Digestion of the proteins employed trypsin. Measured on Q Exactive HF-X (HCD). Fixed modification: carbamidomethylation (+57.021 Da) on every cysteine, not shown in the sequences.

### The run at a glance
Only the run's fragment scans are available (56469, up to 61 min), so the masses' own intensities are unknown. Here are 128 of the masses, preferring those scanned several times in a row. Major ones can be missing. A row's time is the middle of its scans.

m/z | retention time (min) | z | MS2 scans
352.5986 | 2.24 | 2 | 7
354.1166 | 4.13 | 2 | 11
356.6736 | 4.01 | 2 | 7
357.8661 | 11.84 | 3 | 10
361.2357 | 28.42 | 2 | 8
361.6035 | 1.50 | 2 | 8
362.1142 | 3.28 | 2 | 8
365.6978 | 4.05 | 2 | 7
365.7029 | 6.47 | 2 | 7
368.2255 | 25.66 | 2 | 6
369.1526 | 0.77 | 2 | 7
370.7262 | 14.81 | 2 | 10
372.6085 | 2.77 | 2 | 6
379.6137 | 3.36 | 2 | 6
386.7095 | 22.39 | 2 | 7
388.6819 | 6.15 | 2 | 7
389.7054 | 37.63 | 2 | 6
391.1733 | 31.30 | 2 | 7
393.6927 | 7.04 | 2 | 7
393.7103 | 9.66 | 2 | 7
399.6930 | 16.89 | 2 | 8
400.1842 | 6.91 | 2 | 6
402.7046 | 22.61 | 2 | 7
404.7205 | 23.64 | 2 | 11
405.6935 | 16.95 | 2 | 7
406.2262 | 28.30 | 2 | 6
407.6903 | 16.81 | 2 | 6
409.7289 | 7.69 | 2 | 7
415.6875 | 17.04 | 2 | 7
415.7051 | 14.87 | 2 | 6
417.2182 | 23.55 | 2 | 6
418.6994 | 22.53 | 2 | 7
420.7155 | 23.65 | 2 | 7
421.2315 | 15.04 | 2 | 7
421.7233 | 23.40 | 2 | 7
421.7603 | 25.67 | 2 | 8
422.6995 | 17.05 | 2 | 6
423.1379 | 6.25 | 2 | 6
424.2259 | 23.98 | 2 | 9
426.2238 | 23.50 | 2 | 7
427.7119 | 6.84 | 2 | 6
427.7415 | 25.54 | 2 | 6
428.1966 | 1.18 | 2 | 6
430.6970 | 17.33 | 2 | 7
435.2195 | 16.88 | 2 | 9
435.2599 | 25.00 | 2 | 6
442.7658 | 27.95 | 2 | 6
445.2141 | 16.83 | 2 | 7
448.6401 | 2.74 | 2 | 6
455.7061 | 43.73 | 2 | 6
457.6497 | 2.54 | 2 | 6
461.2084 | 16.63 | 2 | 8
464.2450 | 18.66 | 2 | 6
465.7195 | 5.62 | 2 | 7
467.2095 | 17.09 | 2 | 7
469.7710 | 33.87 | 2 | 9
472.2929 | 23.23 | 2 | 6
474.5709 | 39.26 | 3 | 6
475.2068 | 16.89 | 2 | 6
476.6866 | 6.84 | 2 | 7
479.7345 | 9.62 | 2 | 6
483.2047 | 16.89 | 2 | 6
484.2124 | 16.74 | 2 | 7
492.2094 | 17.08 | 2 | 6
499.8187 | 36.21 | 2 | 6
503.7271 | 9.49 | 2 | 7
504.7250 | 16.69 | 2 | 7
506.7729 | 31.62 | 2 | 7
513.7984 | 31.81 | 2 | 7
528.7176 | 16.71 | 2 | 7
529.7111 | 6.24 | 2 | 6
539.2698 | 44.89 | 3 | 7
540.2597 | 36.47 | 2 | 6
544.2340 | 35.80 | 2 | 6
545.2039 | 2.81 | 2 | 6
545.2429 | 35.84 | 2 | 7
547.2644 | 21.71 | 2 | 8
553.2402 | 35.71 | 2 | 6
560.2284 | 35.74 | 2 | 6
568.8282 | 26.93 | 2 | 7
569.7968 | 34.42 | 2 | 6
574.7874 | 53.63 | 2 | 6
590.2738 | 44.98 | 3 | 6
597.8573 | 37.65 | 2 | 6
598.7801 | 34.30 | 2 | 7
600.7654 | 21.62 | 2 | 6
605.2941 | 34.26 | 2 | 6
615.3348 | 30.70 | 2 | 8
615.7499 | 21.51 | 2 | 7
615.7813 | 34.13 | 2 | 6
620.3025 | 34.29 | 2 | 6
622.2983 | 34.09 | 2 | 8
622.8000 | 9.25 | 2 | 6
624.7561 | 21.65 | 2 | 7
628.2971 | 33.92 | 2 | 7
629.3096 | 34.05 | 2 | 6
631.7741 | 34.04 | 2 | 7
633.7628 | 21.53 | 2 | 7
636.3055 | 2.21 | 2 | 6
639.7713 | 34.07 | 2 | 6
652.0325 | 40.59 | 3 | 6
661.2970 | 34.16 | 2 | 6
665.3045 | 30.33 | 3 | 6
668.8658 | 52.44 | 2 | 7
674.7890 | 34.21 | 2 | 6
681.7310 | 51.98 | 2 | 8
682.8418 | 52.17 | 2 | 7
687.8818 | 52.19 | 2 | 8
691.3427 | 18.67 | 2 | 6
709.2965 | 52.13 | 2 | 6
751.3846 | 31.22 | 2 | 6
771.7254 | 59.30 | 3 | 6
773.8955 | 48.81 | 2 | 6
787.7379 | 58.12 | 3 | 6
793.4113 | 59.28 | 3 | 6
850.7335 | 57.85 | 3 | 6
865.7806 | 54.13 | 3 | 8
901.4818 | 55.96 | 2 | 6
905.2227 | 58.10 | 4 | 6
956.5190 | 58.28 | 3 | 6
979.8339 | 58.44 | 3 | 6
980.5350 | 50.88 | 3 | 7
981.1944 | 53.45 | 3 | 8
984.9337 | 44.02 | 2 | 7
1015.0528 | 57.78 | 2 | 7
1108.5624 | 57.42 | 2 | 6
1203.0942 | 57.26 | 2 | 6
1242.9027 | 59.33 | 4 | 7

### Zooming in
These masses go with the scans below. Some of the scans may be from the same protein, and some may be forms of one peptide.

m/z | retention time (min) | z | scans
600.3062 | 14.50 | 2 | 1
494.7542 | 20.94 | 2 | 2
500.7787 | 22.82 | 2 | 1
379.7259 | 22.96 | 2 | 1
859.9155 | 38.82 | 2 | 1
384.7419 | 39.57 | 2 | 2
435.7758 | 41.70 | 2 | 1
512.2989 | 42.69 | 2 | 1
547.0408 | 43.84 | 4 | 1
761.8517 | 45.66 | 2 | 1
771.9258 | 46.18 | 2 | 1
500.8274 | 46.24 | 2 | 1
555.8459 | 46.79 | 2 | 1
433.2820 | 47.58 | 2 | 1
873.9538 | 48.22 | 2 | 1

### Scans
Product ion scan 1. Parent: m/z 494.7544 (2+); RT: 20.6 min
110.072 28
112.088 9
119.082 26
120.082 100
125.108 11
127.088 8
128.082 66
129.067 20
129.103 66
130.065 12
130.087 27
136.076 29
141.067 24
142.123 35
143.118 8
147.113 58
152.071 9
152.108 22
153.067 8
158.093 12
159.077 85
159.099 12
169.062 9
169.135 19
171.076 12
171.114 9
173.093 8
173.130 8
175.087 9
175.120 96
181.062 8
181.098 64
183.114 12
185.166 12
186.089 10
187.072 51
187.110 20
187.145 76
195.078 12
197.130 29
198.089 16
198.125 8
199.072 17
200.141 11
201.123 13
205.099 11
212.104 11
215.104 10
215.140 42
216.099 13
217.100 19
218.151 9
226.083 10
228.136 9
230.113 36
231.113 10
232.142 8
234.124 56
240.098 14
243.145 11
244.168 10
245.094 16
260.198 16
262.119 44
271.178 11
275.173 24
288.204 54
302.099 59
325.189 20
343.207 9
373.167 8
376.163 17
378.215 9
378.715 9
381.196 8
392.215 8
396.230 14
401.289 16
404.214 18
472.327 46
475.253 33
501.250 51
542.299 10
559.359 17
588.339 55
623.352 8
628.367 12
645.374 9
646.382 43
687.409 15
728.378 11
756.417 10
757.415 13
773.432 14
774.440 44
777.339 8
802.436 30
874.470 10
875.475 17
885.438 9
Interpreted peaks: 147.113 [y1+], 218.151 [y2+], 275.173 [y3+], 404.214 [y4+], 475.253 [y5+], 588.339 [y6+], 687.409 [y7+], 802.436 [y8+], 187.072 [b2+], 302.099 [b3+], 129.103 [y1-H2O+], 130.087 [y1-NH3+], 200.141 [y2-H2O+], 201.123 [y2-NH3+], 169.062 [b2-H2O+], 159.077 [a2+]
Ranking:
1. DADVLAEGAK [99%]

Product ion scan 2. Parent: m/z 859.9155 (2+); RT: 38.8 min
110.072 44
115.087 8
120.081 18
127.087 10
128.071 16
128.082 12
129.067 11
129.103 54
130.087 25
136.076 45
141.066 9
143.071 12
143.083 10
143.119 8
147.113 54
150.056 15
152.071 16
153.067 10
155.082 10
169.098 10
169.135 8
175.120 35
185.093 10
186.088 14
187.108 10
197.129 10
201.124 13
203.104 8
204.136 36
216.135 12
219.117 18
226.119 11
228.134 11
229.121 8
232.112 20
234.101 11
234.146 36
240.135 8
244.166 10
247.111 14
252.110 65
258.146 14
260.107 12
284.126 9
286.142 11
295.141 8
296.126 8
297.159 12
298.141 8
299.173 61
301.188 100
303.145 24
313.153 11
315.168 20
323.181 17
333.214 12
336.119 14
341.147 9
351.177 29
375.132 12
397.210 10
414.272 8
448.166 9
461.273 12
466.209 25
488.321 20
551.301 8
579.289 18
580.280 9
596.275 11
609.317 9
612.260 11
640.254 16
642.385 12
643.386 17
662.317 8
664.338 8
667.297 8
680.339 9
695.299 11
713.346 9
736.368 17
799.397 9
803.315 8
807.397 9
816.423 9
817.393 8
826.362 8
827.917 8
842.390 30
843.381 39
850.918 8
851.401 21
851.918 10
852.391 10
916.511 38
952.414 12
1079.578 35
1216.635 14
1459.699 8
Interpreted peaks: 175.120 [y1+], 488.321 [y4+], 916.511 [y8+], 1079.578 [y9+], 1216.635 [y10+], 1459.699 [y12+], 260.107 [b2+], 375.132 [b3+], 640.254 [b5+], 803.315 [b6+], 664.338 [y11-NH3++], 232.112 [a2+], 612.260 [a5+], 850.918 [precursor-H2O++], 851.401 [precursor-NH3++], 110.072 [Imm-H], 136.076 [Imm-Y]
Ranking:
1. CVDQHYAELDVLTR [99%]

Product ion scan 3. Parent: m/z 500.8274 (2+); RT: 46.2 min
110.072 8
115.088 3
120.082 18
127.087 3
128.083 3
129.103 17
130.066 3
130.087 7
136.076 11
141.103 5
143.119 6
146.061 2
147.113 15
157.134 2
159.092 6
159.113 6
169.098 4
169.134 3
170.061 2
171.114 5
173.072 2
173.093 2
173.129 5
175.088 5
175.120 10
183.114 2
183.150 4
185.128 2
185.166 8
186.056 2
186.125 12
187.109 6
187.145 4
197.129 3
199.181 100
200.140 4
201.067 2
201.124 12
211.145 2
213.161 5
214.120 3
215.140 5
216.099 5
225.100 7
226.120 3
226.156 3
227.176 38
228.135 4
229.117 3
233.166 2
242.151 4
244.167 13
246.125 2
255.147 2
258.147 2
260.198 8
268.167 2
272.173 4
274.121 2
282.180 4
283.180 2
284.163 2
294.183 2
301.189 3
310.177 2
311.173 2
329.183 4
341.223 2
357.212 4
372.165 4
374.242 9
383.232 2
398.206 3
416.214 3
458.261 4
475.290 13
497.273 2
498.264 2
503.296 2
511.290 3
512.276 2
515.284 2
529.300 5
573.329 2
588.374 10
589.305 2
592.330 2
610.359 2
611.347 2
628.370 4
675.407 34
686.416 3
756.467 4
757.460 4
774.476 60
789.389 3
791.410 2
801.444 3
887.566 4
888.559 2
Interpreted peaks: 147.113 [y1+], 260.198 [y2+], 374.242 [y3+], 475.290 [y4+], 588.374 [y5+], 675.407 [y6+], 774.476 [y7+], 887.566 [y8+], 227.176 [b2+], 129.103 [y1-H2O+], 130.087 [y1-NH3+], 357.212 [y3-NH3+], 458.261 [y4-NH3+], 756.467 [y7-H2O+], 199.181 [a2+], 159.113 [int. VS-CO], 169.098 [int. VS-H2O], 173.129 [int. SL-CO], 183.114 [int. SL-H2O], 185.166 [int. IV-CO], 187.109 [int. VS], 187.145 [int. LT-CO], 197.129 [int. LT-H2O], 200.140 [int. NL-CO], 201.124 [int. SL], 213.161 [int. IV], 215.140 [int. LT], 216.099 [int. TN], 228.135 [int. NL], 311.173 [int. LTN-H2O], 329.183 [int. LTN], 416.214 [int. SLTN]
Ranking:
1. LIVSLTNLK [99%]

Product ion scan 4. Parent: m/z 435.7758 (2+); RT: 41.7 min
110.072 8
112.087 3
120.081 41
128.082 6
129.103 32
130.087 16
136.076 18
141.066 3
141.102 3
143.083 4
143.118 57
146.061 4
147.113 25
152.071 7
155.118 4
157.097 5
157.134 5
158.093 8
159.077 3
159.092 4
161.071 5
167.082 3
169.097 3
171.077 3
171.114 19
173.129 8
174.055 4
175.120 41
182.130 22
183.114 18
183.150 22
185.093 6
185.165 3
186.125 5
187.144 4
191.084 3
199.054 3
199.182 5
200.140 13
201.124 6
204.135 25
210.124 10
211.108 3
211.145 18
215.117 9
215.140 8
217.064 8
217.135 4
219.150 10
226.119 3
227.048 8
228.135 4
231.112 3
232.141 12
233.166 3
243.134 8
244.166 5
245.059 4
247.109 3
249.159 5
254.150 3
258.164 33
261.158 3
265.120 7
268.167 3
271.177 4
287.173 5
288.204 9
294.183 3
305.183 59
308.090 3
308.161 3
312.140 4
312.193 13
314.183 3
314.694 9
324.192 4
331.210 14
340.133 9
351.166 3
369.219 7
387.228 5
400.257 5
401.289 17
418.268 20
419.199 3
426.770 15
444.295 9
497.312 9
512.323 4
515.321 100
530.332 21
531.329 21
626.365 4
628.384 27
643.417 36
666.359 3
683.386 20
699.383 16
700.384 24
Interpreted peaks: 175.120 [y1+], 288.204 [y2+], 401.289 [y3+], 530.332 [y4+], 643.417 [y5+], 228.135 [b2+], 158.093 [y1-NH3+], 271.177 [y2-NH3+], 512.323 [y4-H2O+], 210.124 [b2-H2O+], 211.108 [b2-NH3+], 324.192 [b3-NH3+], 200.140 [a2+], 426.770 [precursor-H2O++], 112.087 [Imm-R-NH3]
Ranking:
1. QVLELLR [95%]

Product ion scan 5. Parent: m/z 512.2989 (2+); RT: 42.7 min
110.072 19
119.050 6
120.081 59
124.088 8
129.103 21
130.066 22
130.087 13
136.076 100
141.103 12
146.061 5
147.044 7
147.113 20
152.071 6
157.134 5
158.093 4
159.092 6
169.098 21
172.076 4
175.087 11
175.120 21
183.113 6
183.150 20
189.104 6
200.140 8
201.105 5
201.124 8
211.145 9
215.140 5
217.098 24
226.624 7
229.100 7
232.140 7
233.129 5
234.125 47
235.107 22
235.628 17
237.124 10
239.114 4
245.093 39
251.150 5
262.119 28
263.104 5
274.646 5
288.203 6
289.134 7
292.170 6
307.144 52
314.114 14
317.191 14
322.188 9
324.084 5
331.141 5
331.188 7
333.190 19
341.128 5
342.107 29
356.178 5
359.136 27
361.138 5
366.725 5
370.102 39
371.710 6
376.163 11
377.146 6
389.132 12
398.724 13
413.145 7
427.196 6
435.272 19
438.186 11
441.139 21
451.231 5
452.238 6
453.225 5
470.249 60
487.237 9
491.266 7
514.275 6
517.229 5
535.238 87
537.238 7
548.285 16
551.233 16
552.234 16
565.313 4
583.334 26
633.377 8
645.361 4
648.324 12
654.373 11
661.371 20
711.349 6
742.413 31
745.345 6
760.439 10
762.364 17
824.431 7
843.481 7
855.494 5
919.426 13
Interpreted peaks: 175.120 [y1+], 288.203 [y2+], 645.361 [y5+], 742.413 [y6+], 371.710 [y6++], 855.494 [y7+], 169.098 [b2+], 158.093 [y1-NH3+], 141.103 [a2+]
Ranking:
1. APLPLDELR [90%]
Looks chimeric with: NFNLPMCK, charge 2, m/z 512.24; its peaks: 147.113 [y1+], 262.119 [b2+], 307.144 [y2+], 376.163 [b3+], 438.186 [y3+], 535.238 [y4+], 648.324 [y5+], 762.364 [y6+]

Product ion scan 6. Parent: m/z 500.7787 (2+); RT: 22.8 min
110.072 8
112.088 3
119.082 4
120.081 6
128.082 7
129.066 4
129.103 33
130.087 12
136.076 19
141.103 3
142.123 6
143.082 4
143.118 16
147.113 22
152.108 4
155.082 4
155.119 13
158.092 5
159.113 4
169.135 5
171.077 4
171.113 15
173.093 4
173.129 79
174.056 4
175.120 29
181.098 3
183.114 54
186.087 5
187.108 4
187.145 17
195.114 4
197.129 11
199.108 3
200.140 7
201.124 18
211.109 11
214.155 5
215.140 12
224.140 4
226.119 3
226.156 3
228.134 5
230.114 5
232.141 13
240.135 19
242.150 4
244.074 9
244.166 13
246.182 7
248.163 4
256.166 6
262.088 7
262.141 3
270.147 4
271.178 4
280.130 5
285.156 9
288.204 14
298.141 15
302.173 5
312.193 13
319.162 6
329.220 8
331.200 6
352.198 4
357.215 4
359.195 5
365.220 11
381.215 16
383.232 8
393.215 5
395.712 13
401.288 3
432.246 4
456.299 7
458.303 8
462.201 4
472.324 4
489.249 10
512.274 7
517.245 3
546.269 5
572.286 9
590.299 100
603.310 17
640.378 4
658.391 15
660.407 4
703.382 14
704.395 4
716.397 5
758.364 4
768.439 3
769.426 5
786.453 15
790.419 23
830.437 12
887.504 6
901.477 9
Interpreted peaks: 147.113 [y1+], 262.141 [y2+], 319.162 [y3+], 432.246 [y4+], 603.310 [y6+], 716.397 [y7+], 830.437 [y8+], 901.477 [y9+], 171.113 [b2+], 285.156 [b3+], 129.103 [y1-H2O+], 130.087 [y1-NH3+], 381.215 [b4-NH3+], 143.118 [a2+]
Ranking:
1. VANLGNLGDK [90%]

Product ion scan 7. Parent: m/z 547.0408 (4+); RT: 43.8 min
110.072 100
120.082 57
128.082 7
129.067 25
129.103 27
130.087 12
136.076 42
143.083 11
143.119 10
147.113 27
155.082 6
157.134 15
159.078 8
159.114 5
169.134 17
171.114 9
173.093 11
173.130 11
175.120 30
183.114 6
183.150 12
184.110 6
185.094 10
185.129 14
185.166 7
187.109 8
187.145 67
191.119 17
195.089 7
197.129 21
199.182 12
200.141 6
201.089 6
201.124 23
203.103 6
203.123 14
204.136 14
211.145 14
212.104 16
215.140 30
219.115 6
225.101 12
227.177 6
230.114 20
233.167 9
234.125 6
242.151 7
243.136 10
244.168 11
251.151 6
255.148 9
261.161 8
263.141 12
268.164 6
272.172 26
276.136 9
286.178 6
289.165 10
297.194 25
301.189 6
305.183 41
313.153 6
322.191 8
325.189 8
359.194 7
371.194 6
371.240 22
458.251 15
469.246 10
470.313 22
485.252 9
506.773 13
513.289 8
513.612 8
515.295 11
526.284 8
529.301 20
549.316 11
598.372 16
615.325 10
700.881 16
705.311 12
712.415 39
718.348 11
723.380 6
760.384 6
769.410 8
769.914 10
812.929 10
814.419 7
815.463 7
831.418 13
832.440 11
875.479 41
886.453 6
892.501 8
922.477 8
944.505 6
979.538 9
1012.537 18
Interpreted peaks: 175.120 [y1+], 272.172 [y2+], 371.240 [y3+], 470.313 [y4+], 598.372 [y5+], 712.415 [y6+], 875.479 [y7+], 1012.537 [y8+], 506.773 [y8++], 700.881 [y12++], 769.410 [y13++], 812.929 [y14++], 886.453 [y15++], 129.067 [b2+], 230.114 [b3+], 255.148 [y2-NH3+], 212.104 [b3-H2O+], 325.189 [b4-H2O+], 276.136 [int. GFA], 286.178 [int. ATL], 322.191 [int. AIH], 485.252 [int. AIHY], 110.072 [Imm-H], 120.082 [Imm-F], 136.076 [Imm-Y], 769.914 [y13++ iso1]
Ranking:
1. GATLAFSHGFAIHYNQVVPR [99%]

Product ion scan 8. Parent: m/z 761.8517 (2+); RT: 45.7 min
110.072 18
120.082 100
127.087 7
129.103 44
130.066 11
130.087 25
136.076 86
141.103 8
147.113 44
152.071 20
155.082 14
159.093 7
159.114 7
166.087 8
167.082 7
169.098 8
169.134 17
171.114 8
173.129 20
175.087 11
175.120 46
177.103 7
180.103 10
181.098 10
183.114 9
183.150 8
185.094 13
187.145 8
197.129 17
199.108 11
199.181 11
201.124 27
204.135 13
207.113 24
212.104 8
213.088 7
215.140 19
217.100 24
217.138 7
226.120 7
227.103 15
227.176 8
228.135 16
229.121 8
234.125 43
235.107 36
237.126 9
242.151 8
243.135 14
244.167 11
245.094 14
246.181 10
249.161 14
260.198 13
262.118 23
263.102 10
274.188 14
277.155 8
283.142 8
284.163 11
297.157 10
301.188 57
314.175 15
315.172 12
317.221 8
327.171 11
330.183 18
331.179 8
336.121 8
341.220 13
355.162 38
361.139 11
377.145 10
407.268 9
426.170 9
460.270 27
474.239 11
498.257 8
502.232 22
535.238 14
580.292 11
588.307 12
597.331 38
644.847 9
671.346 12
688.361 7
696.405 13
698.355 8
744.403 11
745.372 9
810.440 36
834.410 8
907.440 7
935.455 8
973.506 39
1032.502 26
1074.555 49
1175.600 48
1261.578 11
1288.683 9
Interpreted peaks: 147.113 [y1+], 246.181 [y2+], 671.346 [y5+], 834.410 [y6+], 935.455 [y7+], 1032.502 [y8+], 1261.578 [y10+], 262.118 [b2+], 377.145 [b3+], 129.103 [y1-H2O+], 130.087 [y1-NH3+], 245.094 [b2-NH3+], 234.125 [a2+], 426.170 [int. YFD], 120.082 [Imm-F], 136.076 [Imm-Y]
Ranking:
1. NFDNPTYFDYVK [99%]

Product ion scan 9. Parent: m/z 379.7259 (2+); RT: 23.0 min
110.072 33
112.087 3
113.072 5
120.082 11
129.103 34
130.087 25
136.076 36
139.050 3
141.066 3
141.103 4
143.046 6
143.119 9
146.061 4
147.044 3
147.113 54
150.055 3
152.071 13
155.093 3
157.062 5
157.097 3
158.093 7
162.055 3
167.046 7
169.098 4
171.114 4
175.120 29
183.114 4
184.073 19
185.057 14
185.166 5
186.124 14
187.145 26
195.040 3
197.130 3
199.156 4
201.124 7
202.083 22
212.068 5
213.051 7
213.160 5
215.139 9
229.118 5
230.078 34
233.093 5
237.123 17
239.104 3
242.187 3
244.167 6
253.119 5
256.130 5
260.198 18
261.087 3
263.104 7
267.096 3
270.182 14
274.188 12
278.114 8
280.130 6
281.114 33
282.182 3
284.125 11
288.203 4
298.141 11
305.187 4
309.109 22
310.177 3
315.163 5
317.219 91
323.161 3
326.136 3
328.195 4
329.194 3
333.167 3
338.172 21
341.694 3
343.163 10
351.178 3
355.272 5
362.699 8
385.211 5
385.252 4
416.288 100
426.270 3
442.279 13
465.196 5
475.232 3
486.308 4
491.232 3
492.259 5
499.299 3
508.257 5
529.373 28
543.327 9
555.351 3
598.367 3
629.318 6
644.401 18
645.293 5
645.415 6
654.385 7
Interpreted peaks: 147.113 [y1+], 260.198 [y2+], 416.288 [y4+], 529.373 [y5+], 644.401 [y6+], 230.078 [b2+], 343.163 [b3+], 129.103 [y1-H2O+], 130.087 [y1-NH3+], 242.187 [y2-H2O+], 212.068 [b2-H2O+], 213.051 [b2-NH3+], 326.136 [b3-NH3+], 202.083 [a2+], 270.182 [int. IGV], 385.211 [int. DIGV]
Ranking:
1. NDIGVLK [95%]

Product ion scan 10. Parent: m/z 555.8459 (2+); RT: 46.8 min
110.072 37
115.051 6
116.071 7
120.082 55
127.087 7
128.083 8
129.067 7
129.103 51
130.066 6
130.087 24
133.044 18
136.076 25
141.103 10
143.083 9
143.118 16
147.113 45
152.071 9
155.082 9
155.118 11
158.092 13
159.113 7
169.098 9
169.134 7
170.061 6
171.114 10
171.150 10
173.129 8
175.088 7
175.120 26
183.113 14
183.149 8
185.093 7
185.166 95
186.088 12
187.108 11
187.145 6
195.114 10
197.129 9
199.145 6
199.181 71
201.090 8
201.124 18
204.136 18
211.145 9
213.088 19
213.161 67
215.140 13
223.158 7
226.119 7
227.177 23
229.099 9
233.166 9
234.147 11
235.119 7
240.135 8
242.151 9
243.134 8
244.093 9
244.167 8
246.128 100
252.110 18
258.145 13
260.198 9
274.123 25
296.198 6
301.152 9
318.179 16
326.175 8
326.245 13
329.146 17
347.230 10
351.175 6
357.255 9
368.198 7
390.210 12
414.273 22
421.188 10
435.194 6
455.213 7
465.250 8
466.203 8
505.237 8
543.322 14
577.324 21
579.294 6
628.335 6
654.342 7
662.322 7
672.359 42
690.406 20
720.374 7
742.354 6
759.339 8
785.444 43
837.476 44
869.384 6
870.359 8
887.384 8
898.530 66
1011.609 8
Interpreted peaks: 147.113 [y1+], 260.198 [y2+], 357.255 [y3+], 414.273 [y4+], 543.322 [y5+], 672.359 [y6+], 785.444 [y7+], 898.530 [y8+], 1011.609 [y9+], 213.161 [b2+], 326.245 [b3+], 129.103 [y1-H2O+], 130.087 [y1-NH3+], 654.342 [y6-H2O+], 185.166 [a2+]
Ranking:
1. VLLIEEGPLK [99%]

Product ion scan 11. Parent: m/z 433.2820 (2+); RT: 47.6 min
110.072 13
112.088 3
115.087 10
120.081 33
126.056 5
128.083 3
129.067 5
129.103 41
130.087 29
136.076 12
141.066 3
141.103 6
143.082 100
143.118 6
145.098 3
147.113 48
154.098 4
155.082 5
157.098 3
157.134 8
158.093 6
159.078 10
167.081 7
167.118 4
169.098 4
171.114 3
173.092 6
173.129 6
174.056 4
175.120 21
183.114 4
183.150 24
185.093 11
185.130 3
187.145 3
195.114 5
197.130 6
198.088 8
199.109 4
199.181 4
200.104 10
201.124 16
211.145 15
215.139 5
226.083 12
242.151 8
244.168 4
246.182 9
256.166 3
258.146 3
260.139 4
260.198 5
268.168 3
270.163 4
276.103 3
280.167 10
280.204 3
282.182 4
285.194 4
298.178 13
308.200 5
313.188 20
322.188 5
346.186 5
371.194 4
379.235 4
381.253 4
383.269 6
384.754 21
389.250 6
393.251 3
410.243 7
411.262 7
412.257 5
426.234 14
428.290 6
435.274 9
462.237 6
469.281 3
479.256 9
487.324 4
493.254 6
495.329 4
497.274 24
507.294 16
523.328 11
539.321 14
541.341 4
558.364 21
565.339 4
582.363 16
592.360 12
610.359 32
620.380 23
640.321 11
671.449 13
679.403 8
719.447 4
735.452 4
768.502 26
Interpreted peaks: 147.113 [y1+], 246.182 [y2+], 487.324 [y5+], 244.168 [y5++], 558.364 [y6+], 671.449 [y7+], 768.502 [y8+], 384.754 [y8++], 195.114 [b2+], 308.200 [b3+], 379.235 [b4+], 507.294 [b6+], 620.380 [b7+], 719.447 [b8+], 129.103 [y1-H2O+], 130.087 [y1-NH3+], 541.341 [y6-NH3+], 167.118 [a2+], 280.204 [a3+], 200.104 [int. AGA], 242.151 [int. LAG], 282.182 [int. PLA], 313.188 [int. LAGA], 410.243 [int. PLAGA], 523.328 [int. PLAGAL]
Ranking:
1. PPLAGALVK [99%]

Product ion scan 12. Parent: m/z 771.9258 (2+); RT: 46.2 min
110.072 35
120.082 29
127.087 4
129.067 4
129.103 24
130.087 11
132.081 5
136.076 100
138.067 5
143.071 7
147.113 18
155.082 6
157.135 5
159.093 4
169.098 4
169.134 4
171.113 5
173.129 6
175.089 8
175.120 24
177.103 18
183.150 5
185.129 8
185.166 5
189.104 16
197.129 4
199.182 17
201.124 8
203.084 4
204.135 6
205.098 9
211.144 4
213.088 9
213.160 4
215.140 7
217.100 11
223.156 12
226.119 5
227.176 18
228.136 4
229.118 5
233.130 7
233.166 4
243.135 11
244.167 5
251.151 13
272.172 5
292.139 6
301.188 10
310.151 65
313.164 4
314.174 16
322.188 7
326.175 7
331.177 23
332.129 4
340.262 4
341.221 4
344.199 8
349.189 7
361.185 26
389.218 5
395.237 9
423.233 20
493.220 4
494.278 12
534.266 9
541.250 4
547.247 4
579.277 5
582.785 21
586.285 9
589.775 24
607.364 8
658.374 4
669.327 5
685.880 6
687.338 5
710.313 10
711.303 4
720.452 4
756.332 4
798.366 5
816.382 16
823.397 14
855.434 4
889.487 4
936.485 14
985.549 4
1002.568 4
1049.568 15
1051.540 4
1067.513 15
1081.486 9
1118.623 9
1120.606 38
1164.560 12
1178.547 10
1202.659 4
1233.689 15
Interpreted peaks: 175.120 [y1+], 361.185 [y3+], 547.247 [y5+], 710.313 [y6+], 823.397 [y7+], 936.485 [y8+], 1049.568 [y9+], 1120.606 [y10+], 1233.689 [y11+], 685.880 [y12++], 310.151 [b3+], 423.233 [b4+], 494.278 [b5+], 607.364 [b6+], 720.452 [b7+], 155.082 [b2-H2O+], 292.139 [b3-H2O+], 322.188 [int. AHI], 340.262 [int. LLL], 110.072 [Imm-H], 136.076 [Imm-Y]
Ranking:
1. TAHIALLLYADGER [99%]

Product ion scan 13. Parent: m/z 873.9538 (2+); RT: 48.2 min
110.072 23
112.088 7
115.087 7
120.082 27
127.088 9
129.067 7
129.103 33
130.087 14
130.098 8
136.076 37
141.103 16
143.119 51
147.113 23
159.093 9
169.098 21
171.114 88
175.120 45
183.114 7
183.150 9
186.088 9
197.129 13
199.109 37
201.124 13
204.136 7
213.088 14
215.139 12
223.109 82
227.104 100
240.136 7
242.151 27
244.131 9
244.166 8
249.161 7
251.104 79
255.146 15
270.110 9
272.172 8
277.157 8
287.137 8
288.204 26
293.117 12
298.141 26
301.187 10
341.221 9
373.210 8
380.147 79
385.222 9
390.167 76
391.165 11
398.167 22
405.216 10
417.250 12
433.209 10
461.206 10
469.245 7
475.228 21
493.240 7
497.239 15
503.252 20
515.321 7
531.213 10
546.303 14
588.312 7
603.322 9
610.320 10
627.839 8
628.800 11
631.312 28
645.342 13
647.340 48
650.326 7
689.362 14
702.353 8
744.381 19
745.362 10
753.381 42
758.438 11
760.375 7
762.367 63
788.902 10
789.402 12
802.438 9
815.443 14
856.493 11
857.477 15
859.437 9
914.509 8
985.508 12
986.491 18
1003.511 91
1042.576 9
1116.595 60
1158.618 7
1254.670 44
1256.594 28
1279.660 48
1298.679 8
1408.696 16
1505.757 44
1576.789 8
Interpreted peaks: 175.120 [y1+], 288.204 [y2+], 417.250 [y3+], 647.340 [y5+], 762.367 [y6+], 1003.511 [y8+], 1116.595 [y9+], 1279.660 [y10+], 1408.696 [y11+], 1505.757 [y12+], 753.381 [y12++], 1576.789 [y13+], 788.902 [y13++], 171.114 [b2+], 242.151 [b3+], 631.312 [b6+], 985.508 [y8-H2O+], 986.491 [y8-NH3+], 744.381 [y12-H2O++], 143.119 [a2+], 298.141 [int. APE], 390.167 [int. PEY], 405.216 [int. YLQ], 461.206 [int. APEY], 503.252 [int. PEYL], 112.088 [Imm-R-NH3], 136.076 [Imm-Y], 789.402 [y13++ iso1]
Ranking:
1. AVAPEYLQIDTEELR [99%]

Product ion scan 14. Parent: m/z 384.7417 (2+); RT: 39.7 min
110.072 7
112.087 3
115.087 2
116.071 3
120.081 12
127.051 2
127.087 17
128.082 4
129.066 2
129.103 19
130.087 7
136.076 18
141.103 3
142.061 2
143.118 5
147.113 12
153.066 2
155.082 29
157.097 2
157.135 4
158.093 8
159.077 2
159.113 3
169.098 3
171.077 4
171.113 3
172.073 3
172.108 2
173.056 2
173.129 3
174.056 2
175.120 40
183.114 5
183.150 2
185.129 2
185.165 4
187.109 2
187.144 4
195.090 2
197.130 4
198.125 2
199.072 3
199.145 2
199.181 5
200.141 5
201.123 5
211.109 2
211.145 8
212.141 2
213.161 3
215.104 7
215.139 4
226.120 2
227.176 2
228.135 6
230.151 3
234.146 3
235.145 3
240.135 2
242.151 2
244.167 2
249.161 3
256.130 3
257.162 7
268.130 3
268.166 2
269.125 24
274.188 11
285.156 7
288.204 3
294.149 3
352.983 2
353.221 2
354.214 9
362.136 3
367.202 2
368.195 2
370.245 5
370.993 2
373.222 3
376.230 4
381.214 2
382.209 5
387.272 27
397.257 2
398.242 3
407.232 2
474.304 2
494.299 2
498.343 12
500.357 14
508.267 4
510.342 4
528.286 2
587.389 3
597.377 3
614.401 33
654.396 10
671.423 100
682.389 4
Interpreted peaks: 175.120 [y1+], 274.188 [y2+], 387.272 [y3+], 500.357 [y4+], 614.401 [y5+], 671.423 [y6+], 155.082 [b2+], 269.125 [b3+], 382.209 [b4+], 158.093 [y1-NH3+], 257.162 [y2-NH3+], 370.245 [y3-NH3+], 597.377 [y5-NH3+], 654.396 [y6-NH3+], 127.087 [a2+], 354.214 [a4+], 376.230 [precursor-NH3++], 172.073 [int. GN], 185.165 [int. IV-CO], 199.181 [int. II-CO], 200.141 [int. NI-CO], 213.161 [int. IV], 227.176 [int. II], 228.135 [int. NI], 285.156 [int. GNI], 398.242 [int. GNII], 112.087 [Imm-R-NH3]
Ranking:
1. PGNIIVR [99%]

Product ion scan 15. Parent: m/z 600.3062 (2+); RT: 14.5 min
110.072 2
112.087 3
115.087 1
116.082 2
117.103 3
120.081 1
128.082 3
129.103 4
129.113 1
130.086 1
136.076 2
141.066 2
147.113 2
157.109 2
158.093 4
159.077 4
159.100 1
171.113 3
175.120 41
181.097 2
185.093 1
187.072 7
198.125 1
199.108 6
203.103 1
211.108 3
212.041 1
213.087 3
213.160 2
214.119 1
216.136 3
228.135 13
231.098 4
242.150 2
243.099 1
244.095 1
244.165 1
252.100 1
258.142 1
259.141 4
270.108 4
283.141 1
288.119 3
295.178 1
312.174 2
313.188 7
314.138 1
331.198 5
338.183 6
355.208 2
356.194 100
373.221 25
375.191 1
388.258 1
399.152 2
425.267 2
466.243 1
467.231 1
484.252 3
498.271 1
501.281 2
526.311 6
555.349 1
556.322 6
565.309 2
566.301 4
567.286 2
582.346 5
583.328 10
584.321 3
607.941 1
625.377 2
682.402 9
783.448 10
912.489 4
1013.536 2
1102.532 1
Interpreted peaks: 175.120 [y1+], 312.174 [y2+], 425.267 [y3+], 526.311 [y4+], 625.377 [y5+], 313.188 [y5++], 682.402 [y6+], 783.448 [y7+], 912.489 [y8+], 1013.536 [y9+], 187.072 [b2+], 288.119 [b3+], 157.109 [y1-H2O+], 158.093 [y1-NH3+], 498.271 [y9-H2O++], 270.108 [b3-H2O+], 399.152 [b4-H2O+], 159.077 [a2+], 110.072 [Imm-H], 112.087 [Imm-R-NH3], 129.113 [Imm-R]
Ranking:
1. GETETGVTLHR [99%]

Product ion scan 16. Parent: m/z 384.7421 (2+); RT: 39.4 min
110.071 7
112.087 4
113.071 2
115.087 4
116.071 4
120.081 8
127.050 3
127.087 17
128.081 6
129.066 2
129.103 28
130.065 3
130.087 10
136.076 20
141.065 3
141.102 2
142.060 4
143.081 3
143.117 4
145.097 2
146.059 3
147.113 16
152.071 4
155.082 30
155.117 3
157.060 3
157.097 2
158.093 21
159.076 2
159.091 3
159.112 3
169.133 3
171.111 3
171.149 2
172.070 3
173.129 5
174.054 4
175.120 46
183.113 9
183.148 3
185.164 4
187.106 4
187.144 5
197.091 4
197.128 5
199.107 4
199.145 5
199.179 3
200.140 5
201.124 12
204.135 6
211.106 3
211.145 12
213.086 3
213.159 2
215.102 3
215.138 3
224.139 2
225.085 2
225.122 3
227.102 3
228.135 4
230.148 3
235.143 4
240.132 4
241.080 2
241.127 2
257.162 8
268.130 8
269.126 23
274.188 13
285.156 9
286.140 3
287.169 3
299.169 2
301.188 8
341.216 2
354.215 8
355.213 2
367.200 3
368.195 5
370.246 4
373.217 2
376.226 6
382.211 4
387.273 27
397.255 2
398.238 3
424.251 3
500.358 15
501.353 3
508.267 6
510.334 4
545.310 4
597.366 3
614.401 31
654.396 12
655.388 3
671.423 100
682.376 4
Same precursor as scan 14 and at about the same time. Recurring here: scan 14's b3+, b4+, y1+, y2+, y3+, y4+, y5+ and y6+.
Interpreted peaks: 175.120 [y1+], 274.188 [y2+], 387.273 [y3+], 500.358 [y4+], 614.401 [y5+], 671.423 [y6+], 155.082 [b2+], 269.126 [b3+], 382.211 [b4+], 158.093 [y1-NH3+], 257.162 [y2-NH3+], 370.246 [y3-NH3+], 654.396 [y6-NH3+], 127.087 [a2+], 354.215 [a4+], 376.226 [precursor-NH3++], 185.164 [int. IV-CO], 200.140 [int. NI-CO], 213.159 [int. IV], 228.135 [int. NI], 285.156 [int. GNI], 112.087 [Imm-R-NH3]
Ranking:
1. PGNIIVR [99%]

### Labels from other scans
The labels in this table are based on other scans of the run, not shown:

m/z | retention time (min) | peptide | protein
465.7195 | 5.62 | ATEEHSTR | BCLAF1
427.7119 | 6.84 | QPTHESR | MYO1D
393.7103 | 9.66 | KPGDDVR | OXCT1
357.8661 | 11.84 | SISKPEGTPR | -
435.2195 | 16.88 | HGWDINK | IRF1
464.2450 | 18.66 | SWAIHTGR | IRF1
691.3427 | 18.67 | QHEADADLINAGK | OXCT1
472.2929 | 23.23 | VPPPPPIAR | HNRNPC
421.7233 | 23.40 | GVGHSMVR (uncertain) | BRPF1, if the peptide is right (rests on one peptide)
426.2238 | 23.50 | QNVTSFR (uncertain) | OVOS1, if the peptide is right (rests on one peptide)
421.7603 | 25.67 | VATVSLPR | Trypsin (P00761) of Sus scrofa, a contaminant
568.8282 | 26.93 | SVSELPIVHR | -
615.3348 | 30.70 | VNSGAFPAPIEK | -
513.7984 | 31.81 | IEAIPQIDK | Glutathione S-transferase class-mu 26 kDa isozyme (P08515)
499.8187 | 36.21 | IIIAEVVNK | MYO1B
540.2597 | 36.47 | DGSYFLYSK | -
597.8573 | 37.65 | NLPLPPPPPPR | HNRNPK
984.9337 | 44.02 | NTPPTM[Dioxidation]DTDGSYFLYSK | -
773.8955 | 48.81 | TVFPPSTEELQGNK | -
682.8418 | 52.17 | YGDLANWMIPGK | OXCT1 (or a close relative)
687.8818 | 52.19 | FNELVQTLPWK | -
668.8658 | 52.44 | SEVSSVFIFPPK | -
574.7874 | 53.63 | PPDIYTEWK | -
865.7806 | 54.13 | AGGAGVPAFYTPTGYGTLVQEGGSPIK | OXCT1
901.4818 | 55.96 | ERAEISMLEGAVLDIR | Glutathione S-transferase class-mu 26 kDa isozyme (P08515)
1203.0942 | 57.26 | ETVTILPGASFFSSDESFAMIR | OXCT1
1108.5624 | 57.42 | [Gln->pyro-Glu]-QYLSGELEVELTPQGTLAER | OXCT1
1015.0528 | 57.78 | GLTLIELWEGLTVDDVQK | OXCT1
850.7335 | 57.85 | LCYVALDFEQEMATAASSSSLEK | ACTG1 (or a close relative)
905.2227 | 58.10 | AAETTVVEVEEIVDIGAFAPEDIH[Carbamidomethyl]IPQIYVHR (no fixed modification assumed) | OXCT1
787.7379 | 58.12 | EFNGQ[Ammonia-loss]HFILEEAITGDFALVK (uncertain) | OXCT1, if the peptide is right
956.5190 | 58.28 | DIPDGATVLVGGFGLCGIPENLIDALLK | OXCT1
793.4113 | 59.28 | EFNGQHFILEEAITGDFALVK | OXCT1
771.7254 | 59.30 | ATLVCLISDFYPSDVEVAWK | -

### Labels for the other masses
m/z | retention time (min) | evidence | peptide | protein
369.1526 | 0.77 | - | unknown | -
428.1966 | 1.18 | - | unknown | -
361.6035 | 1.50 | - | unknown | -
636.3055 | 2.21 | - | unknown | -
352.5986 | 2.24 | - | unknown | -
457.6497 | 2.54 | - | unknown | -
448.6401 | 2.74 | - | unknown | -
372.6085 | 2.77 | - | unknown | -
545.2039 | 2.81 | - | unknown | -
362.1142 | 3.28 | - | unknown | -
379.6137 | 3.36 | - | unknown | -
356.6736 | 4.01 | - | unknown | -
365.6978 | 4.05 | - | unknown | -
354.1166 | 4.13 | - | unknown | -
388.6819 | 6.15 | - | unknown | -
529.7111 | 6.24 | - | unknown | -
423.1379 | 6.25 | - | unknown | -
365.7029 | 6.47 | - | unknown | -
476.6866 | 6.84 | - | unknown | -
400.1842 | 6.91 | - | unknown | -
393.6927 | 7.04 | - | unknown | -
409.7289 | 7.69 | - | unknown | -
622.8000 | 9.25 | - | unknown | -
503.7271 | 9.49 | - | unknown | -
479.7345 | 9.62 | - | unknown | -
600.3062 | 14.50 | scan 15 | GETETGVTLHR | -
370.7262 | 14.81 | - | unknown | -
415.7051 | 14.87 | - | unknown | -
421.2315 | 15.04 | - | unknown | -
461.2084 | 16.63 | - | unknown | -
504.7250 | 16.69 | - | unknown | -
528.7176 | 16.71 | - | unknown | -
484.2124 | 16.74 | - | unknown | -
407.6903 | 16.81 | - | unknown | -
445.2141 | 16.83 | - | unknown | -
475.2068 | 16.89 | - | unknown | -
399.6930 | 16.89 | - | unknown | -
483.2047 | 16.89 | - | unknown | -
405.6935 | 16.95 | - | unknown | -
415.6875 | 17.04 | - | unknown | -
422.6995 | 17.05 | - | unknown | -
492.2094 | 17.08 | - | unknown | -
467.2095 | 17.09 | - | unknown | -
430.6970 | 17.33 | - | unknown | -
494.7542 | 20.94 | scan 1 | DADVLAEGAK | -
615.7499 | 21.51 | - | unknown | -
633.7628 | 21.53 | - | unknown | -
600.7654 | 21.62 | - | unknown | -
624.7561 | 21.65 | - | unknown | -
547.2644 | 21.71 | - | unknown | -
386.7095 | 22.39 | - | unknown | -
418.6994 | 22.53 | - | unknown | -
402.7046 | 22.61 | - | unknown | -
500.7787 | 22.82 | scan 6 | VANLGNLGDK | -
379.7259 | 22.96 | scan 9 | NDIGVLK | -
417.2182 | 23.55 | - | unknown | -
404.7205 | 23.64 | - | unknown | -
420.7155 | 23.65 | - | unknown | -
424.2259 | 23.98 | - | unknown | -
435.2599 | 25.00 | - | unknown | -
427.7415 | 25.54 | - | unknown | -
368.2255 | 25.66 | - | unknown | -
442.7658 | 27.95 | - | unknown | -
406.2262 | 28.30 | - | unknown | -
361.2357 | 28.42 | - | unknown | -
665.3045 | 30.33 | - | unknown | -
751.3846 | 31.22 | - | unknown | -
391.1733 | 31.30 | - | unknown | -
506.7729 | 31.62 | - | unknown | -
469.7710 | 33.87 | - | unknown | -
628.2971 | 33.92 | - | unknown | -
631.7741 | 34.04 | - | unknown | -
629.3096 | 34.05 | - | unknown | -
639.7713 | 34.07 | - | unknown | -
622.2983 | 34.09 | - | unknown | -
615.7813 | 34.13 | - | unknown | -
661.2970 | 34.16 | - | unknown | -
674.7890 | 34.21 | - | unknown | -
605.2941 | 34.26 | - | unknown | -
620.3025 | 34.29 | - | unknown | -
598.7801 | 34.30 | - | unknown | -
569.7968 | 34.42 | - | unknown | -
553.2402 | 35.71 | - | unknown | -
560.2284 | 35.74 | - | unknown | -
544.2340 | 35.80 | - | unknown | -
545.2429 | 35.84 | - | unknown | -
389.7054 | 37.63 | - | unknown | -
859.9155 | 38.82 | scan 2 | CVDQHYAELDVLTR | -
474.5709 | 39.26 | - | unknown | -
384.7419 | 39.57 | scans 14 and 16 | PGNIIVR | -
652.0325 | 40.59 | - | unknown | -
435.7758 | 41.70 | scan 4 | QVLELLR | -
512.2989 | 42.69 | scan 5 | APLPLDELR | -
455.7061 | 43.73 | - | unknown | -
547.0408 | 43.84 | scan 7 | GATLAFSHGFAIHYNQVVPR | -
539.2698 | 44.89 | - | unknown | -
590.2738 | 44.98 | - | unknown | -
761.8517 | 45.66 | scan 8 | NFDNPTYFDYVK | -
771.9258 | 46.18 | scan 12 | TAHIALLLYADGER | -
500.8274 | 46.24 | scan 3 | LIVSLTNLK | -
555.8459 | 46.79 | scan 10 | VLLIEEGPLK | -
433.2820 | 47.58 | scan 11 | PPLAGALVK | -
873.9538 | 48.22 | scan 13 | AVAPEYLQIDTEELR | -
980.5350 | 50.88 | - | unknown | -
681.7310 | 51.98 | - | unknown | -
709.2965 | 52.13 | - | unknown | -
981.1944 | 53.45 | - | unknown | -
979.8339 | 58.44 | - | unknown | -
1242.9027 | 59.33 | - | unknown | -